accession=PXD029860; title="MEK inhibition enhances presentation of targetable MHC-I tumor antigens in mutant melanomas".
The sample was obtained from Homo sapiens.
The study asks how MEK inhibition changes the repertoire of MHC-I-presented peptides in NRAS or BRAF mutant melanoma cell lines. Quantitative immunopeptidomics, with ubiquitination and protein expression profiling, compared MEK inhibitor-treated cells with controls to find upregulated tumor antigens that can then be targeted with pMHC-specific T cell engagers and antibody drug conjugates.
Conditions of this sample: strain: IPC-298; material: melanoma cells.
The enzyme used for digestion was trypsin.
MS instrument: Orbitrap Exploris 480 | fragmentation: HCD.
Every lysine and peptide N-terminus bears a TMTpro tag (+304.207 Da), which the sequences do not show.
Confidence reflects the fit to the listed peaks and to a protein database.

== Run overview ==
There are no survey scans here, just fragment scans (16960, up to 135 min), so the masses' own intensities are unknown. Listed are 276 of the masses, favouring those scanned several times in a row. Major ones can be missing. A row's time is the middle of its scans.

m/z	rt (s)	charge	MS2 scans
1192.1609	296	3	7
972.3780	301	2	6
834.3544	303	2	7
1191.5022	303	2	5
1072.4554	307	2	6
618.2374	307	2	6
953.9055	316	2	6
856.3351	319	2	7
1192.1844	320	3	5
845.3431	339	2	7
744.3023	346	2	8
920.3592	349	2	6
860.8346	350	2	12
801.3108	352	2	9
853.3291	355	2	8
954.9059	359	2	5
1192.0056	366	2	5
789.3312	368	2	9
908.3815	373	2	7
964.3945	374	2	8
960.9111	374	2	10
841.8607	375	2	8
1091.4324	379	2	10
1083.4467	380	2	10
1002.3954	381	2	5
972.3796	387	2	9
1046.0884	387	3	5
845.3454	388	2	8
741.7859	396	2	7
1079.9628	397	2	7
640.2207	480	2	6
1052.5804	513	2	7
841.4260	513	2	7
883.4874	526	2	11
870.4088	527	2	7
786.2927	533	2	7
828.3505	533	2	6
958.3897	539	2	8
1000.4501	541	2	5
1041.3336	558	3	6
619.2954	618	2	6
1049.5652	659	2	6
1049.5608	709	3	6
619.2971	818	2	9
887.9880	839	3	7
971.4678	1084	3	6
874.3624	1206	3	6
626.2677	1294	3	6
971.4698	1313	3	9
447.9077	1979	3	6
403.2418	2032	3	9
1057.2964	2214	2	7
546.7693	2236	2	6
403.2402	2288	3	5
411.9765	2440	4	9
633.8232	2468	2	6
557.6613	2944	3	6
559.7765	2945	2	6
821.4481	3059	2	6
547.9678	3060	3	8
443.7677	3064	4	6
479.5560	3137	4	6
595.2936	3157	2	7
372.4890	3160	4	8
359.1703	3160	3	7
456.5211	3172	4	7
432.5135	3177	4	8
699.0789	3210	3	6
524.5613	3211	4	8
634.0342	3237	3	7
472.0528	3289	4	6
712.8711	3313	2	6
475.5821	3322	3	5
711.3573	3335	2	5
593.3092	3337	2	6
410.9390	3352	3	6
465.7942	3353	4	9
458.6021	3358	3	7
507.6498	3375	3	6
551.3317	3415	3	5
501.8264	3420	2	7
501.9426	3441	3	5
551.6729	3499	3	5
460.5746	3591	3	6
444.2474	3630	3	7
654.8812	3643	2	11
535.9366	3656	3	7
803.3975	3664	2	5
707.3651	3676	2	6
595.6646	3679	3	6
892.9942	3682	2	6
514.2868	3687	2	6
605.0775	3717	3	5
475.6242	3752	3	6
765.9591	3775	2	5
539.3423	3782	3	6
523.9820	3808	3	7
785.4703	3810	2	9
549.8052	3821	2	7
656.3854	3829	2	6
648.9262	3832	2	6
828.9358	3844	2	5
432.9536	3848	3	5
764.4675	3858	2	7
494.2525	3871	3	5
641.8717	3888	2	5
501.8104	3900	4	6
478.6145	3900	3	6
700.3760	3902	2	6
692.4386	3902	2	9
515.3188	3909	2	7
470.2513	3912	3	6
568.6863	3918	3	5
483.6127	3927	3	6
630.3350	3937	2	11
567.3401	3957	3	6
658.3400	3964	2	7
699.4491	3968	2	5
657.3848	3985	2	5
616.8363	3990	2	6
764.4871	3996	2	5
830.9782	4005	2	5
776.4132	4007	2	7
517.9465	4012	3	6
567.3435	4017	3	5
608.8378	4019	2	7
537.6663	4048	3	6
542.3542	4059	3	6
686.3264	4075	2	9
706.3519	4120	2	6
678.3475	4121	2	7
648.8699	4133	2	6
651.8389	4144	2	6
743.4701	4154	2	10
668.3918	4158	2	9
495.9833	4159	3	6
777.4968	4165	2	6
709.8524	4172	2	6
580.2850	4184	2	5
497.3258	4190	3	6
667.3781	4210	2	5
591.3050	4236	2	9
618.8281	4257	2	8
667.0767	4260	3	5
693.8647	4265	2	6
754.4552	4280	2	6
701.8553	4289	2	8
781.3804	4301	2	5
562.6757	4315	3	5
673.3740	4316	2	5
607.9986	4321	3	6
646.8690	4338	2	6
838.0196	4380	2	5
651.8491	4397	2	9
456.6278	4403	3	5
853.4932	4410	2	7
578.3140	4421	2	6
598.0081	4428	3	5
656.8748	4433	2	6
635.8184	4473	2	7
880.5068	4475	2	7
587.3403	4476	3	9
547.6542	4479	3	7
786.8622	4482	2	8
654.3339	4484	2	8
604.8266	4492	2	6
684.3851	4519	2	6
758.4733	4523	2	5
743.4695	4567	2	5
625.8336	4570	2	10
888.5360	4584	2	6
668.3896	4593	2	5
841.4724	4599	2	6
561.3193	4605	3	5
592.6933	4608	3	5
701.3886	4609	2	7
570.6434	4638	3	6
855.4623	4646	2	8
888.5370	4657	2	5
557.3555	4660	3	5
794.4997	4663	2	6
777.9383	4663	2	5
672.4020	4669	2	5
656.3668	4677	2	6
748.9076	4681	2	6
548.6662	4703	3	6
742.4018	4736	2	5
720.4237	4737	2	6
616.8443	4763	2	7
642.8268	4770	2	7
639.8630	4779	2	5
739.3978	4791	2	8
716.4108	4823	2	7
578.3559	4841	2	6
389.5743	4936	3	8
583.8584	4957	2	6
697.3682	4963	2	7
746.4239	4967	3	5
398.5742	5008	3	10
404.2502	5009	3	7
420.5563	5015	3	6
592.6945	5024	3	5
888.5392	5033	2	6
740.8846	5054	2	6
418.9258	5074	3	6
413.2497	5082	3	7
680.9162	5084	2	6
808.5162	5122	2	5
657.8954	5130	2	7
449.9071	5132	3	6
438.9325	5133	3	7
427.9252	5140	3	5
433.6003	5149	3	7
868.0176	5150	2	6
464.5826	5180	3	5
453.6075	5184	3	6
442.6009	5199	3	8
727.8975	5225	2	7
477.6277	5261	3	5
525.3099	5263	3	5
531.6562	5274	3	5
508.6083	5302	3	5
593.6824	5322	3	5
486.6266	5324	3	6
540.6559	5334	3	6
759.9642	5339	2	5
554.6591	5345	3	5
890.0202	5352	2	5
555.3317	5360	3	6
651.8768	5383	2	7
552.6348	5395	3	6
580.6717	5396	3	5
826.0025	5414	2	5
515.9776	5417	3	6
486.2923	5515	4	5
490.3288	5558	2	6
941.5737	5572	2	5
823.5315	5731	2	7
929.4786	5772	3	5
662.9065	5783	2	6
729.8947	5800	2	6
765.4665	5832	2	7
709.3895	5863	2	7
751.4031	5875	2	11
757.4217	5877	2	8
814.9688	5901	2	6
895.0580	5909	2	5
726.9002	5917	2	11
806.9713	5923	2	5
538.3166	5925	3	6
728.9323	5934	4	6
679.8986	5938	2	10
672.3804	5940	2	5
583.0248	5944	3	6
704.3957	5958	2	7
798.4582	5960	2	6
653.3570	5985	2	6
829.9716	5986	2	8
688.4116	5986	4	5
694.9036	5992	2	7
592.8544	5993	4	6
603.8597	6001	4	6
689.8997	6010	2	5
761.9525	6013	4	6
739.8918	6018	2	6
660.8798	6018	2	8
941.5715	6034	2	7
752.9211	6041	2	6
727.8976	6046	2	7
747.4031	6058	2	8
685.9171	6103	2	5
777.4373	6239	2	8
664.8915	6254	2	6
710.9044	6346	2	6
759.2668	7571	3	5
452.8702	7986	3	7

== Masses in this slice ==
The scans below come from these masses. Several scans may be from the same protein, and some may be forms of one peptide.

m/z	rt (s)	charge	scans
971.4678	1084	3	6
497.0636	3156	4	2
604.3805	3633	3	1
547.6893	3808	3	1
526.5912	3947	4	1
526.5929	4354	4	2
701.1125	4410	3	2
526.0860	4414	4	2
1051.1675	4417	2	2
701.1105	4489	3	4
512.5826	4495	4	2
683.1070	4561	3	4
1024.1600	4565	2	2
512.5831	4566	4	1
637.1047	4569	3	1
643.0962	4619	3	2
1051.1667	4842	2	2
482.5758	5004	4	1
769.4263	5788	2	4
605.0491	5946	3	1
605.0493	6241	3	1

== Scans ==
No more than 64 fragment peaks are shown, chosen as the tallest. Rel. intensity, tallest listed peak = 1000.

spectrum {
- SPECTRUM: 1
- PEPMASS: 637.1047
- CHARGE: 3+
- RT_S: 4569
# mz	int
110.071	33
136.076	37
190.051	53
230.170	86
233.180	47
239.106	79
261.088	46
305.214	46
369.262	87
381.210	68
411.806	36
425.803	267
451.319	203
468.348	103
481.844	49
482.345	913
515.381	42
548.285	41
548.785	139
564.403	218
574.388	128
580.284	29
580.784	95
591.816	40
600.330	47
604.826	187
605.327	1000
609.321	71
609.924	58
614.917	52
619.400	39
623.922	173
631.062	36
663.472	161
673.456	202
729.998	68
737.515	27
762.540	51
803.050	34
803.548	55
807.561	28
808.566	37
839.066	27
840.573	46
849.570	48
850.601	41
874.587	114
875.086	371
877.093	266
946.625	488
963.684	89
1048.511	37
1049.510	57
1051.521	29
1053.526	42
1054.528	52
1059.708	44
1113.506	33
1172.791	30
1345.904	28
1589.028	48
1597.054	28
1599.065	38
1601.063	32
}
Match: KLLPSVVLK
Match confidence: very strong, 99%
Source protein: Proheparin-binding EGF-like growth factor (HBEGF, Q99075)
Peak identities:
451.319 → y1
564.403 → y2
663.472 → y3
762.540 → y4
849.570 → y5
946.625 → y6
1059.708 → y7
1172.791 → y8
737.515 → b1
369.262 → b1++
850.601 → b2
425.803 → b2++
963.684 → b3
482.345 → b3++
574.388 → b5++
623.922 → b6++
1345.904 → b7
673.456 → b7++
729.998 → b8++
614.917 → b6-H2O++
305.214 → whole tag

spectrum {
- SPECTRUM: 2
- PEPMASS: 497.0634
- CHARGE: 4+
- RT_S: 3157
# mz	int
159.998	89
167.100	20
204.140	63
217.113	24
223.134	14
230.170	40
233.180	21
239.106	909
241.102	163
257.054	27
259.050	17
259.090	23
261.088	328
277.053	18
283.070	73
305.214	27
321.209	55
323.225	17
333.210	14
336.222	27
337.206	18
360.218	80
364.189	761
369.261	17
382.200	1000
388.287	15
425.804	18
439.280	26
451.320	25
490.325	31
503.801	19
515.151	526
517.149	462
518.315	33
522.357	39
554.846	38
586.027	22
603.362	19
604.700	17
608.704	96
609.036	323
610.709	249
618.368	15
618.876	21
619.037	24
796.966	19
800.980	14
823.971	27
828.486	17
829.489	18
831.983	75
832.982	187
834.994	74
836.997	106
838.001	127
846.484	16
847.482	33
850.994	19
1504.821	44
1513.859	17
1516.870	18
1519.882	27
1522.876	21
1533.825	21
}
Match: KLEEQARAK
Match confidence: strong, 90%
Source protein: Src substrate cortactin (CTTN, Q14247)
Peak identities:
451.320 → y1
522.357 → y2
439.280 → y5++
503.801 → y6++
369.261 → b1++
425.804 → b2++
490.325 → b3++
554.846 → b4++
618.876 → b5++
305.214 → whole tag

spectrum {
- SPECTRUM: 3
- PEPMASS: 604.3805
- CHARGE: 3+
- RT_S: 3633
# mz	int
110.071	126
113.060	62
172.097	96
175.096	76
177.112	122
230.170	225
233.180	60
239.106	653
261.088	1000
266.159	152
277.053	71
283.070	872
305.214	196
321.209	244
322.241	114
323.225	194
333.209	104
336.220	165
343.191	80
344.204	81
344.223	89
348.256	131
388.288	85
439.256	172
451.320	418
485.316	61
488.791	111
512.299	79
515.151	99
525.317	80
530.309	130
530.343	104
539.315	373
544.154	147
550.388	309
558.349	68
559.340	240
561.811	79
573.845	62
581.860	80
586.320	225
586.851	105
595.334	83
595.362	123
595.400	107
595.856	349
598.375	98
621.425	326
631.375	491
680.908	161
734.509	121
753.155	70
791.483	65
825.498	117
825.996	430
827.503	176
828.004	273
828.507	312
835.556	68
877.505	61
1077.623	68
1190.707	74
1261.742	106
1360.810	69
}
Match: RVSTEVTLAVK
Match confidence: very strong, 99%
Source protein: Phosphatidylinositol-3-phosphatase SAC1 (SACM1L, Q9NTJ5)
Peak identities:
451.320 → y1
550.388 → y2
621.425 → y3
734.509 → y4
835.556 → y5
877.505 → b5
439.256 → b5++
488.791 → b6++
1077.623 → b7
539.315 → b7++
1190.707 → b8
595.856 → b8++
1261.742 → b9
631.375 → b9++
1360.810 → b10
680.908 → b10++
530.309 → b7-H2O++
586.851 → b8-H2O++
598.375 → prec-H2O+++
305.214 → whole tag

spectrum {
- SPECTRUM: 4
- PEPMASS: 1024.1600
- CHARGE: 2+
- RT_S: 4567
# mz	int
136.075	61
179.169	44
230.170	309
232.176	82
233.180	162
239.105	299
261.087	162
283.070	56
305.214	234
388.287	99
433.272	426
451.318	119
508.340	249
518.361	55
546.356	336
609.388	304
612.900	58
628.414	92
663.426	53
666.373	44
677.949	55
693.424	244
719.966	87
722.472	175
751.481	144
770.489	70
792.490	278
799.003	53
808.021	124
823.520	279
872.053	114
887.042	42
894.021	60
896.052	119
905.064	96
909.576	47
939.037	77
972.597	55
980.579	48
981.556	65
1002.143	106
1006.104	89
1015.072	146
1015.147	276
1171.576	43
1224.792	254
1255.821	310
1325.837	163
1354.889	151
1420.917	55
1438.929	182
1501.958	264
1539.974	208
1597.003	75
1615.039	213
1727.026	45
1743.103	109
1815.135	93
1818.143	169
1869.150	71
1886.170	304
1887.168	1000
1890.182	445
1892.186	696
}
Match: QIFVKTLTGK
Match confidence: very strong, 99%
Source protein: Ubiquitin-ribosomal protein eL40 fusion protein (UBA52, P62987) (or a close relative)
Peak identities:
451.318 → y1
508.340 → y2
609.388 → y3
722.472 → y4
823.520 → y5
1255.821 → y6
628.414 → y6++
1354.889 → y7
677.949 → y7++
1501.958 → y8
751.481 → y8++
1615.039 → y9
808.021 → y9++
433.272 → b1
546.356 → b2
693.424 → b3
792.490 → b4
1224.792 → b5
612.900 → b5++
1325.837 → b6
663.426 → b6++
1438.929 → b7
719.966 → b7++
1539.974 → b8
770.489 → b8++
1597.003 → b9
799.003 → b9++
1420.917 → b7-H2O
518.361 → a2
1015.147 → prec-H2O++
305.214 → whole tag

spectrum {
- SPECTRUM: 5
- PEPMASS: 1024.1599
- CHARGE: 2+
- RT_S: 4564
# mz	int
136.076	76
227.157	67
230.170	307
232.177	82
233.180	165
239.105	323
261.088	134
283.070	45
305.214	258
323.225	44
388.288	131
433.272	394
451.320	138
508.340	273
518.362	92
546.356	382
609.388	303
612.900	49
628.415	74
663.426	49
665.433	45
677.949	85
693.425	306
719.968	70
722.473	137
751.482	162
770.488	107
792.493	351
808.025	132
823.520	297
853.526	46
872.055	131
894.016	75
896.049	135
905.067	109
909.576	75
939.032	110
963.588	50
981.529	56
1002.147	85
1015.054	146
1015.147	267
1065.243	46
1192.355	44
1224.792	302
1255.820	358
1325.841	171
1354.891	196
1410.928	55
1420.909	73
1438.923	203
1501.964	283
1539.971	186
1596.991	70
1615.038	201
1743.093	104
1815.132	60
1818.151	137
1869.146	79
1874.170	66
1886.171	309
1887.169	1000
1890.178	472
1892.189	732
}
The same precursor as scan 4 and at about the same time. Recurring here: that scan's y6, y6++, y7, y7++, y8, y8++, y9 and y9++.
Match: QIFVKTLTGK
Match confidence: very strong, 99%
Source protein: Ubiquitin-ribosomal protein eL40 fusion protein (UBA52, P62987) (or a close relative)
Peak identities:
451.320 → y1
508.340 → y2
609.388 → y3
722.473 → y4
823.520 → y5
1255.820 → y6
628.415 → y6++
1354.891 → y7
677.949 → y7++
1501.964 → y8
751.482 → y8++
1615.038 → y9
808.025 → y9++
433.272 → b1
546.356 → b2
693.425 → b3
792.493 → b4
1224.792 → b5
612.900 → b5++
1325.841 → b6
663.426 → b6++
1438.923 → b7
719.968 → b7++
1539.971 → b8
770.488 → b8++
1596.991 → b9
1420.909 → b7-H2O
518.362 → a2
665.433 → a3
1410.928 → a7
1015.147 → prec-H2O++
305.214 → whole tag

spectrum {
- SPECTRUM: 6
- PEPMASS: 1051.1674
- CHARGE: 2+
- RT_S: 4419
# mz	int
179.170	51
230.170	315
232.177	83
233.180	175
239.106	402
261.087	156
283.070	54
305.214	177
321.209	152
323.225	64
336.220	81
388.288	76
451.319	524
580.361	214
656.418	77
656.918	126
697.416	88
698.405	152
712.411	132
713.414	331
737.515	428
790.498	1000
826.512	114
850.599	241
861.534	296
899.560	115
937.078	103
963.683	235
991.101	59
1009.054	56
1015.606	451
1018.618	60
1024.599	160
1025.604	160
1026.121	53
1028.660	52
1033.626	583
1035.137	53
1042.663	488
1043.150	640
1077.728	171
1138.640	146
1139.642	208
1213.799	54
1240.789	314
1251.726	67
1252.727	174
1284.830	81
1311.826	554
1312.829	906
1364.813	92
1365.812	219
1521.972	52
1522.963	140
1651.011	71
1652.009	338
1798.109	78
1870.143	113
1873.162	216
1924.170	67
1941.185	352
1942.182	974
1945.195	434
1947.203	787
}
Match: KLLNYAPLEK
Match confidence: very strong, 99%
Source protein: DNA-directed RNA polymerases I, II, and III subunit RPABC5 (POLR2L, P62875)
Peak identities:
451.319 → y1
580.361 → y2
790.498 → y4
861.534 → y5
1024.599 → y6
1138.640 → y7
1251.726 → y8
1364.813 → y9
737.515 → b1
850.599 → b2
963.683 → b3
1077.728 → b4
1240.789 → b5
1311.826 → b6
656.418 → b6++
1521.972 → b8
1651.011 → b9
305.214 → whole tag
1025.604 → y6 iso1

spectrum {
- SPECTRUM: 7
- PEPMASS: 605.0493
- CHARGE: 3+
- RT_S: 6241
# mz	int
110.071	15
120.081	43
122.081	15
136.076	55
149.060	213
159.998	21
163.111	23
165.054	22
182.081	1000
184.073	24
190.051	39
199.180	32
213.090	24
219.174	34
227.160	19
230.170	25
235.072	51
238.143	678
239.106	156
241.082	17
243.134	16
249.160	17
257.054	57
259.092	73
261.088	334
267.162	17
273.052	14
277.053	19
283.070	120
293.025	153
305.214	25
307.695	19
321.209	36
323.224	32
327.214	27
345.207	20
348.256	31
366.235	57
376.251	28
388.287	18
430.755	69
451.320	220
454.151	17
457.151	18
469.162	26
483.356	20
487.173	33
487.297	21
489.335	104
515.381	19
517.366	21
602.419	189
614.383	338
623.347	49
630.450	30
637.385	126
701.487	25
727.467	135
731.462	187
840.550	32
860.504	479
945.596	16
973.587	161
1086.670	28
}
Match: ALIEELLLYK
Match confidence: very strong, 99%
Source protein: Regulation of nuclear pre-mRNA domain-containing protein 2 (RPRD2, Q5VT52)
Peak identities:
451.320 → y1
614.383 → y2
307.695 → y2++
727.467 → y3
840.550 → y4
376.251 → b1
489.335 → b2
602.419 → b3
731.462 → b4
860.504 → b5
973.587 → b6
1086.670 → b7
348.256 → a1
945.596 → a6
136.076 → immonium Y
305.214 → whole tag

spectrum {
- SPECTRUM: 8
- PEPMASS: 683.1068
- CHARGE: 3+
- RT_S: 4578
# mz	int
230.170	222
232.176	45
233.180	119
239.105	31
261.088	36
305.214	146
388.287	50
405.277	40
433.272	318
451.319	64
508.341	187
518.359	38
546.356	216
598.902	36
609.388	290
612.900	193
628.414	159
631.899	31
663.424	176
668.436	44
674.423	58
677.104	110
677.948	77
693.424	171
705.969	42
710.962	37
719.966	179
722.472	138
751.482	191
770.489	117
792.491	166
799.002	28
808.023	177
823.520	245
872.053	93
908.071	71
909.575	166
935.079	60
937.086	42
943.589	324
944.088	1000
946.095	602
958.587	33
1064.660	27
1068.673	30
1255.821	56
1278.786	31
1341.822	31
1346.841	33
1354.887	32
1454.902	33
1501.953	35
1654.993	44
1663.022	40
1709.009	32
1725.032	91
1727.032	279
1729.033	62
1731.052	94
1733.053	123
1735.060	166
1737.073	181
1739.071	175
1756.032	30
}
Same neutral mass as scan 5, at another charge and at about the same time. The peaks in common include that scan's y5, y6, y6++, y7, y7++, y8, y8++ and y9++.
Match: QIFVKTLTGK
Match confidence: very strong, 99%
Source protein: Ubiquitin-ribosomal protein eL40 fusion protein (UBA52, P62987) (or a close relative)
Peak identities:
451.319 → y1
508.341 → y2
609.388 → y3
722.472 → y4
823.520 → y5
1255.821 → y6
628.414 → y6++
1354.887 → y7
677.948 → y7++
1501.953 → y8
751.482 → y8++
808.023 → y9++
433.272 → b1
546.356 → b2
693.424 → b3
792.491 → b4
612.900 → b5++
663.424 → b6++
719.966 → b7++
770.489 → b8++
799.002 → b9++
710.962 → b7-H2O++
405.277 → a1
518.359 → a2
677.104 → prec-H2O+++
305.214 → whole tag

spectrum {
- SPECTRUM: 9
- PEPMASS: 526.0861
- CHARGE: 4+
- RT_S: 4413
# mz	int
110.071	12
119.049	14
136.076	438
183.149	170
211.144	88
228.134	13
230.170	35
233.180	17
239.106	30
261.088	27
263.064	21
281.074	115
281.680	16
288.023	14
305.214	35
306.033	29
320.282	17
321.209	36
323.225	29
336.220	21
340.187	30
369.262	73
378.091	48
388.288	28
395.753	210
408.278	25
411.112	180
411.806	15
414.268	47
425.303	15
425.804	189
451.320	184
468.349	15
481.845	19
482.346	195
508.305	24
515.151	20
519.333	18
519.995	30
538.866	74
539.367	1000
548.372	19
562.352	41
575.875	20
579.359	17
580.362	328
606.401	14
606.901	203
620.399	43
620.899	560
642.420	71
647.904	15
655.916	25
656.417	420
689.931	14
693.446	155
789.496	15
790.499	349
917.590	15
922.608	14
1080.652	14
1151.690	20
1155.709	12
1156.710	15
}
Same neutral mass as scan 6, at another charge and at about the same time. Shared peaks include that scan's b6++, y1, y2 and y4.
Match: KLLNYAPLEK
Match confidence: very strong, 99%
Source protein: DNA-directed RNA polymerases I, II, and III subunit RPABC5 (POLR2L, P62875)
Peak identities:
451.320 → y1
580.362 → y2
693.446 → y3
790.499 → y4
395.753 → y4++
369.262 → b1++
425.804 → b2++
482.346 → b3++
539.367 → b4++
620.899 → b5++
656.417 → b6++
562.352 → y2-H2O
281.680 → y2-H2O++
647.904 → b6-NH3++
183.149 → internal PL-CO
211.144 → internal PL
228.134 → internal LN
340.187 → internal PLE
136.076 → immonium Y
305.214 → whole tag

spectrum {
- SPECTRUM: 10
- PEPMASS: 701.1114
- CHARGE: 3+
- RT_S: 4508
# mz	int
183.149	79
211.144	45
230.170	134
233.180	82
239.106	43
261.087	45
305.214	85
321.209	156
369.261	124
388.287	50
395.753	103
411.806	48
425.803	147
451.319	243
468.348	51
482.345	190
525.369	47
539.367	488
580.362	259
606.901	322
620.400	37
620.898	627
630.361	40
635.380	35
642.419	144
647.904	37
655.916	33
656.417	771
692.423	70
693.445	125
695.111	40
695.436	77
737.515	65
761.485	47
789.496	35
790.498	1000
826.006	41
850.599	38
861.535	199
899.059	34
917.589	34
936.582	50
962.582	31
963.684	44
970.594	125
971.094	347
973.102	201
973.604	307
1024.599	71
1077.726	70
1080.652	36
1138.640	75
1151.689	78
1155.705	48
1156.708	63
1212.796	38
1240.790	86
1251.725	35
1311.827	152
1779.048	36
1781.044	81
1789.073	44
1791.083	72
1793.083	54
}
Same neutral mass as scan 9, at another charge, but 2 min later. Shared peaks include scan 9's b4++, b5++, b6++, y1, y2, y3, y4 and y4++.
Match: KLLNYAPLEK
Match confidence: very strong, 99%
Source protein: DNA-directed RNA polymerases I, II, and III subunit RPABC5 (POLR2L, P62875)
Peak identities:
451.319 → y1
580.362 → y2
693.445 → y3
790.498 → y4
395.753 → y4++
861.535 → y5
1024.599 → y6
1138.640 → y7
1251.725 → y8
737.515 → b1
369.261 → b1++
850.599 → b2
425.803 → b2++
963.684 → b3
482.345 → b3++
1077.726 → b4
539.367 → b4++
1240.790 → b5
620.898 → b5++
1311.827 → b6
656.417 → b6++
761.485 → b8++
826.006 → b9++
647.904 → b6-NH3++
1212.796 → a5
695.111 → prec-H2O+++
695.436 → prec-NH3+++
183.149 → internal PL-CO
211.144 → internal PL
305.214 → whole tag

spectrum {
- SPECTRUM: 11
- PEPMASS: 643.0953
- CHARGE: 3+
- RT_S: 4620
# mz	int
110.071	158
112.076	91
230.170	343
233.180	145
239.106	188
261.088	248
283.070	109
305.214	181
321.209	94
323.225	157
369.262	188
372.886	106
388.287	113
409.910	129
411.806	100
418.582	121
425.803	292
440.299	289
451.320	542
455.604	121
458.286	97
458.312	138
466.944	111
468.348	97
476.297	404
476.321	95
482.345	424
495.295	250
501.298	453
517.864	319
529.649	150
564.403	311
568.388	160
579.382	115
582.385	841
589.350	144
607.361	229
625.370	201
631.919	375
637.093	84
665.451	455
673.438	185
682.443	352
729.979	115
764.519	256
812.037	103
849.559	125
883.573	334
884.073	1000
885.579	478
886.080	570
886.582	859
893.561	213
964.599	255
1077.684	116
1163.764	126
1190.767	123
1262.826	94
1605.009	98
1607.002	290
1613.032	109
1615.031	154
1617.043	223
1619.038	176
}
Match: KLLAEVTLK
Match confidence: very strong, 99%
Source protein: Phenylalanine--tRNA ligase alpha subunit (FARSA, Q9Y285)
Peak identities:
451.320 → y1
564.403 → y2
665.451 → y3
764.519 → y4
893.561 → y5
964.599 → y6
1077.684 → y7
1190.767 → y8
369.262 → b1++
425.803 → b2++
482.345 → b3++
517.864 → b4++
1163.764 → b5
582.385 → b5++
1262.826 → b6
631.919 → b6++
682.443 → b7++
673.438 → b7-H2O++
729.979 → b8-H2O++
637.093 → prec-H2O+++
305.214 → whole tag

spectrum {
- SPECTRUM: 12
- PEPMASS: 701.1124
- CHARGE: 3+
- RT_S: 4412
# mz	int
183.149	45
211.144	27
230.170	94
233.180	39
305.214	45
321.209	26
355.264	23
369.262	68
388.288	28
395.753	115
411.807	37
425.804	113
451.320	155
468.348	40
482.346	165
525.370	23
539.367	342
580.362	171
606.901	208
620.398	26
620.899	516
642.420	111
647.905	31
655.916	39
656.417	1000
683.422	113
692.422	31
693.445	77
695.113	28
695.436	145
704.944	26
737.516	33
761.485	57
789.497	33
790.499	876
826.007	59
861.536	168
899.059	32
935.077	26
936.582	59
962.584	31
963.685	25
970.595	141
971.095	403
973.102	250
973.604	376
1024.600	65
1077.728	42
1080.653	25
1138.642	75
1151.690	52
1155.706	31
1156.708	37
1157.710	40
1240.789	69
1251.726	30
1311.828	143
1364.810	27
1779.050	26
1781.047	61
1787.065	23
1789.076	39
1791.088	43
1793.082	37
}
The same neutral mass as scan 9, at another charge and at about the same time. The peaks in common include scan 9's b4++, b5++, b6++, y1, y2, y3, y4 and y4++.
Match: KLLNYAPLEK
Match confidence: very strong, 99%
Source protein: DNA-directed RNA polymerases I, II, and III subunit RPABC5 (POLR2L, P62875)
Peak identities:
451.320 → y1
580.362 → y2
693.445 → y3
790.499 → y4
395.753 → y4++
861.536 → y5
1024.600 → y6
1138.642 → y7
1251.726 → y8
1364.810 → y9
737.516 → b1
369.262 → b1++
425.804 → b2++
963.685 → b3
482.346 → b3++
1077.728 → b4
539.367 → b4++
1240.789 → b5
620.899 → b5++
1311.828 → b6
656.417 → b6++
704.944 → b7++
761.485 → b8++
826.007 → b9++
647.905 → b6-NH3++
695.113 → prec-H2O+++
695.436 → prec-NH3+++
183.149 → internal PL-CO
211.144 → internal PL
305.214 → whole tag

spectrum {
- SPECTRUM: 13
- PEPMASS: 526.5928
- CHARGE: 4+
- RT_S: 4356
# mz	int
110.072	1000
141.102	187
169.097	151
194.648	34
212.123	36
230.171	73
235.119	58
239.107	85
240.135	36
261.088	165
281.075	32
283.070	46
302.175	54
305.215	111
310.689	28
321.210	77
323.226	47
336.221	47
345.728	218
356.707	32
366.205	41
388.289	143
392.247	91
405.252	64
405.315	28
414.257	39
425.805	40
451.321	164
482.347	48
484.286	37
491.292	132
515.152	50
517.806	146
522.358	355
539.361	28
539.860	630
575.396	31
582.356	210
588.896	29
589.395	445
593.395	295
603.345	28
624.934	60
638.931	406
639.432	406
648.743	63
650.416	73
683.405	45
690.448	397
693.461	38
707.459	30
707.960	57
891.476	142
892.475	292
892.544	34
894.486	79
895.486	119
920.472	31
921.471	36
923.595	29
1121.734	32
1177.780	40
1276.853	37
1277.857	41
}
Match: KLLDVVHPAAK
Match confidence: very strong, 99%
Source protein: T-complex protein 1 subunit eta (CCT7, Q99832)
Peak identities:
451.321 → y1
522.358 → y2
593.395 → y3
690.448 → y4
345.728 → y4++
414.257 → y5++
425.805 → b2++
482.347 → b3++
539.860 → b4++
1177.780 → b5
589.395 → b5++
1276.853 → b6
638.931 → b6++
707.459 → b7++
141.102 → internal PA-CO
169.097 → internal PA
235.119 → internal HP
240.135 → internal PAA
110.072 → immonium H
305.215 → whole tag
639.432 → b6++ iso1
1277.857 → b6 iso1

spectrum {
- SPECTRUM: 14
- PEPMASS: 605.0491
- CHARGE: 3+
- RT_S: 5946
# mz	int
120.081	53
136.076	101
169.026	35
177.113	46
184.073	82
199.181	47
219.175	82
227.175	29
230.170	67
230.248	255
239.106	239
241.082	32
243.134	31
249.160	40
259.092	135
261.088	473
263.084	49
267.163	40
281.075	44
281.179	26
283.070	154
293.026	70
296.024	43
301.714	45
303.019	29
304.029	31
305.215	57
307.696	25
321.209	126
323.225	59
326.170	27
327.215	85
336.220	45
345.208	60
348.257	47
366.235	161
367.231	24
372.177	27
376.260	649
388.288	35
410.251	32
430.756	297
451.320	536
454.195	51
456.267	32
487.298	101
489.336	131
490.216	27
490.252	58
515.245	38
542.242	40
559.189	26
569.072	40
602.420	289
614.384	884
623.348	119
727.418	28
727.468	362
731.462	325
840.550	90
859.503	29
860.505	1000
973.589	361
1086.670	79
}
The same precursor as scan 7, but 5 min earlier. Recurring here: scan 7's b5, b6, b7, y1, y2, y2++, y3 and y4.
Match: ALIEELLLYK
Match confidence: very strong, 99%
Source protein: Regulation of nuclear pre-mRNA domain-containing protein 2 (RPRD2, Q5VT52)
Peak identities:
451.320 → y1
614.384 → y2
307.696 → y2++
727.468 → y3
840.550 → y4
489.336 → b2
602.420 → b3
731.462 → b4
860.505 → b5
973.589 → b6
1086.670 → b7
348.257 → a1
199.181 → internal LI-CO
227.175 → internal LI
241.082 → internal EE-H2O
243.134 → internal IE
259.092 → internal EE
372.177 → internal IEE
136.076 → immonium Y
305.215 → whole tag

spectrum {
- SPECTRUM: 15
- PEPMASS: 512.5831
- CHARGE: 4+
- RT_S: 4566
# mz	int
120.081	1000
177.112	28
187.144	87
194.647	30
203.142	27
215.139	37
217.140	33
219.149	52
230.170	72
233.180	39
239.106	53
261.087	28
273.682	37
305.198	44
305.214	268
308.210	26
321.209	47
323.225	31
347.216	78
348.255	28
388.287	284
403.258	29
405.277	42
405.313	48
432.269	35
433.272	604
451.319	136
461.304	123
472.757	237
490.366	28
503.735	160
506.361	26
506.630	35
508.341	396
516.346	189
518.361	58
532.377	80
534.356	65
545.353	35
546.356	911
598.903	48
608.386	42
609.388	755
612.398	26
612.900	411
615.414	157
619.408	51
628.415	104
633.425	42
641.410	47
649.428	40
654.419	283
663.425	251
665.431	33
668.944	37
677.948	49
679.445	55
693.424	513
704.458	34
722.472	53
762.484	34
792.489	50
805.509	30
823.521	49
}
Same neutral mass as scan 5, at another charge and at about the same time. The peaks in common include that scan's b6++, y1, y2, y3, y4, y5, y6++ and y7++.
Match: QIFVKTLTGK
Match confidence: very strong, 99%
Source protein: Ubiquitin-ribosomal protein eL40 fusion protein (UBA52, P62987) (or a close relative)
Peak identities:
451.319 → y1
508.341 → y2
609.388 → y3
305.198 → y3++
722.472 → y4
823.521 → y5
628.415 → y6++
677.948 → y7++
433.272 → b1
546.356 → b2
693.424 → b3
792.489 → b4
612.900 → b5++
663.425 → b6++
704.458 → y4-H2O
805.509 → y5-H2O
403.258 → y5-H2O++
619.408 → y6-H2O++
668.944 → y7-H2O++
654.419 → b6-H2O++
405.277 → a1
518.361 → a2
665.431 → a3
187.144 → internal TL-CO
215.139 → internal TL
506.361 → internal KT-CO
516.346 → internal KT-H2O
532.377 → internal VK
534.356 → internal KT
615.414 → internal VKT-H2O
633.425 → internal VKT
679.445 → internal FVK
120.081 → immonium F
305.214 → whole tag

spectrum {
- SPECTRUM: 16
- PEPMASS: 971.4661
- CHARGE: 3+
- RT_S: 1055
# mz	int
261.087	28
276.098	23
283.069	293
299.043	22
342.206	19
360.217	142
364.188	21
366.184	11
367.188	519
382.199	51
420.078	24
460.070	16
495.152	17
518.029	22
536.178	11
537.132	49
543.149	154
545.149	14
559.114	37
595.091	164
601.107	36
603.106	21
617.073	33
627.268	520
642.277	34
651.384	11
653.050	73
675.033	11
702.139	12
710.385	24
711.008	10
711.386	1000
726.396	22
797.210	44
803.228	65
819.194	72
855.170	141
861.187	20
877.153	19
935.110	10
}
Match: unknown

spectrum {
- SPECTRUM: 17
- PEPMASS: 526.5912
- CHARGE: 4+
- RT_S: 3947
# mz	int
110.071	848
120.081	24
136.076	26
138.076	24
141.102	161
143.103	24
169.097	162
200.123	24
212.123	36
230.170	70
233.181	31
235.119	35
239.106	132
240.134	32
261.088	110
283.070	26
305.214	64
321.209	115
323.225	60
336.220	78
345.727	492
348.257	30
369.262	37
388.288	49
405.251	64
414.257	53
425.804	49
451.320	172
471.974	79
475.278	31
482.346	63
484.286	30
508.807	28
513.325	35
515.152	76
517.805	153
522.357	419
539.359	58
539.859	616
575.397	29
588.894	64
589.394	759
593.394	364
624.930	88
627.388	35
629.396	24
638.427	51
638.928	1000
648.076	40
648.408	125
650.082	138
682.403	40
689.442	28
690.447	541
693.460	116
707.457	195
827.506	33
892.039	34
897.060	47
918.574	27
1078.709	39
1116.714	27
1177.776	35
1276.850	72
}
Same precursor as scan 13, but 7 min earlier. Recurring here: that scan's b6++, b7++, y1, y2, y3, y4, y4++ and y5++.
Match: KLLDVVHPAAK
Match confidence: very strong, 99%
Source protein: T-complex protein 1 subunit eta (CCT7, Q99832)
Peak identities:
451.320 → y1
522.357 → y2
593.394 → y3
690.447 → y4
345.727 → y4++
827.506 → y5
414.257 → y5++
513.325 → y7++
369.262 → b1++
425.804 → b2++
482.346 → b3++
1078.709 → b4
539.859 → b4++
1177.776 → b5
589.394 → b5++
1276.850 → b6
638.928 → b6++
707.457 → b7++
471.974 → b7+++
141.102 → internal PA-CO
169.097 → internal PA
235.119 → internal HP
240.134 → internal PAA
110.071 → immonium H
305.214 → whole tag

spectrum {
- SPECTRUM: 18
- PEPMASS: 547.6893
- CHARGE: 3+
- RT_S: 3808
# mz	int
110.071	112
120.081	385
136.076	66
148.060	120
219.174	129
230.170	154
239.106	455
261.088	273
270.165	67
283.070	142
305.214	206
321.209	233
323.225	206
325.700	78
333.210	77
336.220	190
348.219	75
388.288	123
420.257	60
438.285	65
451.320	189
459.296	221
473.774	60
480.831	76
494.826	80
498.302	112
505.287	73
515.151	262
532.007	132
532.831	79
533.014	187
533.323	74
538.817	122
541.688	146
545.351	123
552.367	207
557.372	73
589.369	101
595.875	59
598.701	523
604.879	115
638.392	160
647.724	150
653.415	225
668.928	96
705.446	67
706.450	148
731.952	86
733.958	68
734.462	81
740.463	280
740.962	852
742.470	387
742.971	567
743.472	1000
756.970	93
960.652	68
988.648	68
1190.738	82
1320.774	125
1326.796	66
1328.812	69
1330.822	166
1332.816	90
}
Match: RLLTSITTK
Match confidence: strong, 90%
Source protein: Anillin (ANLN, Q9NQW6)
Peak identities:
451.320 → y1
552.367 → y2
653.415 → y3
438.285 → b5++
988.648 → b6
494.826 → b6++
545.351 → b7++
1190.738 → b8
595.875 → b8++
557.372 → b2-NH3
960.652 → a6
541.688 → prec-H2O+++
305.214 → whole tag

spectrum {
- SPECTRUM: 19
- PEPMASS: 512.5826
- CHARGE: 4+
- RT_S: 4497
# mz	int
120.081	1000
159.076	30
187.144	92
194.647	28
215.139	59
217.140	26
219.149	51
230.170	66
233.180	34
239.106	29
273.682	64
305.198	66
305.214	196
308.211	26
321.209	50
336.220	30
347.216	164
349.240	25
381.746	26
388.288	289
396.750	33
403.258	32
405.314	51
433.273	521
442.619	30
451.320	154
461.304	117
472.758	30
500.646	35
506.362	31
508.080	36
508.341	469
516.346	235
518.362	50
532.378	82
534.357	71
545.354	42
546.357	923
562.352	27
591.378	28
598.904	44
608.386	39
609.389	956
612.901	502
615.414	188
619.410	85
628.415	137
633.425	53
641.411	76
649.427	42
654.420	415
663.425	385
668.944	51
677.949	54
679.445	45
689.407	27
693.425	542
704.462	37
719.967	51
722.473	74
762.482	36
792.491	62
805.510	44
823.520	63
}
Same precursor as scan 15. Recurring here: that scan's y1, y2, y3, y3++, y4, y5, y6++ and y7++.
Match: QIFVKTLTGK
Match confidence: very strong, 99%
Source protein: Ubiquitin-ribosomal protein eL40 fusion protein (UBA52, P62987) (or a close relative)
Peak identities:
451.320 → y1
508.341 → y2
609.389 → y3
305.198 → y3++
722.473 → y4
823.520 → y5
628.415 → y6++
677.949 → y7++
433.273 → b1
546.357 → b2
693.425 → b3
792.491 → b4
612.901 → b5++
663.425 → b6++
719.967 → b7++
591.378 → y3-H2O
704.462 → y4-H2O
805.510 → y5-H2O
403.258 → y5-H2O++
619.410 → y6-H2O++
668.944 → y7-H2O++
654.420 → b6-H2O++
518.362 → a2
508.080 → prec-H2O++++
159.076 → internal TG
187.144 → internal TL-CO
215.139 → internal TL
506.362 → internal KT-CO
516.346 → internal KT-H2O
532.378 → internal VK
534.357 → internal KT
615.414 → internal VKT-H2O
633.425 → internal VKT
679.445 → internal FVK
120.081 → immonium F
305.214 → whole tag

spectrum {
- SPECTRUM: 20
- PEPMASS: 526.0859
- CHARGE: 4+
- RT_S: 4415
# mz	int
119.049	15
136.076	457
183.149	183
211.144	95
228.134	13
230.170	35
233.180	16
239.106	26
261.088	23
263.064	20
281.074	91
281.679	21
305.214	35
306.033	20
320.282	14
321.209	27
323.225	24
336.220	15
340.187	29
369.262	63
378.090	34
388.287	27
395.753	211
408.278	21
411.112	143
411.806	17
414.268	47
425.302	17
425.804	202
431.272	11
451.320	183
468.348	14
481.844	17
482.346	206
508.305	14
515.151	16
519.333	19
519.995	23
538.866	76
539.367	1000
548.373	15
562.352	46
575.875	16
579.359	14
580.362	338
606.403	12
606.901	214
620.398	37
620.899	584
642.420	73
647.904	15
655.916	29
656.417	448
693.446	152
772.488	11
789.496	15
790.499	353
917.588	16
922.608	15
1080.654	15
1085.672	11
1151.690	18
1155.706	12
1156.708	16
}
Same precursor as scan 9 and at about the same time. Recurring here: that scan's b4++, b5++, b6++, y1, y2, y3, y4 and y4++.
Match: KLLNYAPLEK
Match confidence: very strong, 99%
Source protein: DNA-directed RNA polymerases I, II, and III subunit RPABC5 (POLR2L, P62875)
Peak identities:
451.320 → y1
580.362 → y2
693.446 → y3
790.499 → y4
395.753 → y4++
431.272 → y5++
369.262 → b1++
425.804 → b2++
482.346 → b3++
539.367 → b4++
620.899 → b5++
656.417 → b6++
562.352 → y2-H2O
281.679 → y2-H2O++
772.488 → y4-H2O
647.904 → b6-NH3++
183.149 → internal PL-CO
211.144 → internal PL
228.134 → internal LN
340.187 → internal PLE
136.076 → immonium Y
305.214 → whole tag

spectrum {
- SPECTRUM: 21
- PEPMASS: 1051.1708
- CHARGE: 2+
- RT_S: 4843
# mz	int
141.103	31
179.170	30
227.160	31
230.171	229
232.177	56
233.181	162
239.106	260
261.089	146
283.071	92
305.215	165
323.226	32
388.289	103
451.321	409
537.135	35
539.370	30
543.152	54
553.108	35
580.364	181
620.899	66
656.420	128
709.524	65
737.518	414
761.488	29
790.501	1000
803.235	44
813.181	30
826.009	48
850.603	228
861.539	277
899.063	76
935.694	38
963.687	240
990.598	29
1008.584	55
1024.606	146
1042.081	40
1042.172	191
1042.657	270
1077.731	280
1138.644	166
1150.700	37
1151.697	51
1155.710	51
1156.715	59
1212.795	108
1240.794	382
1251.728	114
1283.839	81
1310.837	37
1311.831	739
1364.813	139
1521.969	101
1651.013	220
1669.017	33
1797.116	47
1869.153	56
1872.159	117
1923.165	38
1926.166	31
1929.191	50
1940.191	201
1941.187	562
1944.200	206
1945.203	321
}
Same precursor as scan 6, but 7 min later. The peaks in common include scan 6's y1, y2, y4, y5, y6, y7, y8 and y9.
Match: KLLNYAPLEK
Match confidence: very strong, 99%
Source protein: DNA-directed RNA polymerases I, II, and III subunit RPABC5 (POLR2L, P62875)
Peak identities:
451.321 → y1
580.364 → y2
790.501 → y4
861.539 → y5
1024.606 → y6
1138.644 → y7
1251.728 → y8
1364.813 → y9
737.518 → b1
850.603 → b2
963.687 → b3
1077.731 → b4
1240.794 → b5
620.899 → b5++
1311.831 → b6
656.420 → b6++
1521.969 → b8
761.488 → b8++
1651.013 → b9
826.009 → b9++
709.524 → a1
935.694 → a3
1212.795 → a5
1283.839 → a6
1042.657 → prec-NH3++
305.215 → whole tag

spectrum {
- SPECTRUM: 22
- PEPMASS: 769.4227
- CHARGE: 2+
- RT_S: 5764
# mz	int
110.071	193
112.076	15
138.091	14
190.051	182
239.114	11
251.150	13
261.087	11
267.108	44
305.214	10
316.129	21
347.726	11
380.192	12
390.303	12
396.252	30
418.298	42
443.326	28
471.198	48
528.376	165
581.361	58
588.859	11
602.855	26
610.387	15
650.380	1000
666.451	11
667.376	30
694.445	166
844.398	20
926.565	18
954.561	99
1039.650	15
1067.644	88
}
Match: IYLPYLHEW
Match confidence: very strong, 99%
Source protein: Tumor susceptibility gene 101 protein (TSG101, Q99816)
Peak identities:
471.198 → y3
844.398 → y6
418.298 → b1
581.361 → b2
694.445 → b3
954.561 → b5
1067.644 → b6
602.855 → b7++
667.376 → b8++
316.129 → y2-H2O
390.303 → a1
666.451 → a3
926.565 → a5
1039.650 → a6
380.192 → internal LHE
110.071 → immonium H
305.214 → whole tag

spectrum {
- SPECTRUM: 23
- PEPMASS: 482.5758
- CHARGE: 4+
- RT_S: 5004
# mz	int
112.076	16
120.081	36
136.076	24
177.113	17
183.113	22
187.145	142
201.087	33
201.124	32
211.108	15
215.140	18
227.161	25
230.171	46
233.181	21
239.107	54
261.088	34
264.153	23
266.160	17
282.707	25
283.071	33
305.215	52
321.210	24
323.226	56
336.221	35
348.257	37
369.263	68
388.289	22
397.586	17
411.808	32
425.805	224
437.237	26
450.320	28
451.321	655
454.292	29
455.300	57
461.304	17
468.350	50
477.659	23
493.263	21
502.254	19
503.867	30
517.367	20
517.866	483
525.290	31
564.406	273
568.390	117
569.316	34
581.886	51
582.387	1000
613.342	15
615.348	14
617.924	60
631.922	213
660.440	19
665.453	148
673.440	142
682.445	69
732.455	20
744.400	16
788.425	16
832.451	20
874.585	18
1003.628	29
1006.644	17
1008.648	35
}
Same neutral mass as scan 11, in a different charge state, but 6 min later. Shared peaks include that scan's b2++, b4++, b5++, b6++, b7++, y1, y2 and y3.
Match: KLLAEVTLK
Match confidence: very strong, 99%
Source protein: Phenylalanine--tRNA ligase alpha subunit (FARSA, Q9Y285)
Peak identities:
451.321 → y1
564.406 → y2
282.707 → y2++
665.453 → y3
369.263 → b1++
425.805 → b2++
517.866 → b4++
582.387 → b5++
631.922 → b6++
682.445 → b7++
673.440 → b7-H2O++
183.113 → internal VT-H2O
187.145 → internal TL-CO
201.087 → internal AE
201.124 → internal VT
215.140 → internal TL
305.215 → whole tag

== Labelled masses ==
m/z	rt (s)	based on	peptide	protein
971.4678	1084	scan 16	no label	-
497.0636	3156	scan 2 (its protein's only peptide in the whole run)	KLEEQARAK	CTTN (rests on one peptide)
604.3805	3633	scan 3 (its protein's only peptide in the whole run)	RVSTEVTLAVK	SACM1L (rests on one peptide)
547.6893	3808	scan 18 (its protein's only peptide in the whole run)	RLLTSITTK	ANLN (rests on one peptide)
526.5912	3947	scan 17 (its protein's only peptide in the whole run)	KLLDVVHPAAK	CCT7 (rests on one peptide)
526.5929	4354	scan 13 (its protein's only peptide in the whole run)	KLLDVVHPAAK	CCT7 (rests on one peptide)
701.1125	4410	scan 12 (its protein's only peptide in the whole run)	KLLNYAPLEK	POLR2L (rests on one peptide)
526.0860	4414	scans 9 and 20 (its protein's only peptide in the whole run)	KLLNYAPLEK	POLR2L (rests on one peptide)
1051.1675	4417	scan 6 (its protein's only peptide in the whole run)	KLLNYAPLEK	POLR2L (rests on one peptide)
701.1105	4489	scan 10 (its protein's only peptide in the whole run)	KLLNYAPLEK	POLR2L (rests on one peptide)
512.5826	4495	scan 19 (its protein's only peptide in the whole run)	QIFVKTLTGK	UBA52 (or a close relative) (rests on one peptide)
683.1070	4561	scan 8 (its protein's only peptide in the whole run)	QIFVKTLTGK	UBA52 (or a close relative) (rests on one peptide)
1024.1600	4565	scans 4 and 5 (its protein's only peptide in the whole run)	QIFVKTLTGK	UBA52 (or a close relative) (rests on one peptide)
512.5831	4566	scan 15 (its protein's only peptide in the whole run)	QIFVKTLTGK	UBA52 (or a close relative) (rests on one peptide)
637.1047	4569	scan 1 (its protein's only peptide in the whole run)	KLLPSVVLK	HBEGF (rests on one peptide)
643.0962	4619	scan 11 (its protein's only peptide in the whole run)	KLLAEVTLK	FARSA (rests on one peptide)
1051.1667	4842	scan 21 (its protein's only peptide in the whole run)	KLLNYAPLEK	POLR2L (rests on one peptide)
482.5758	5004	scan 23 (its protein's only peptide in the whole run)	KLLAEVTLK	FARSA (rests on one peptide)
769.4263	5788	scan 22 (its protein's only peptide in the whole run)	IYLPYLHEW	TSG101 (rests on one peptide)
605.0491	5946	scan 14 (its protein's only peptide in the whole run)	ALIEELLLYK	RPRD2 (rests on one peptide)
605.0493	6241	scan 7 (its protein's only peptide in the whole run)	ALIEELLLYK	RPRD2 (rests on one peptide)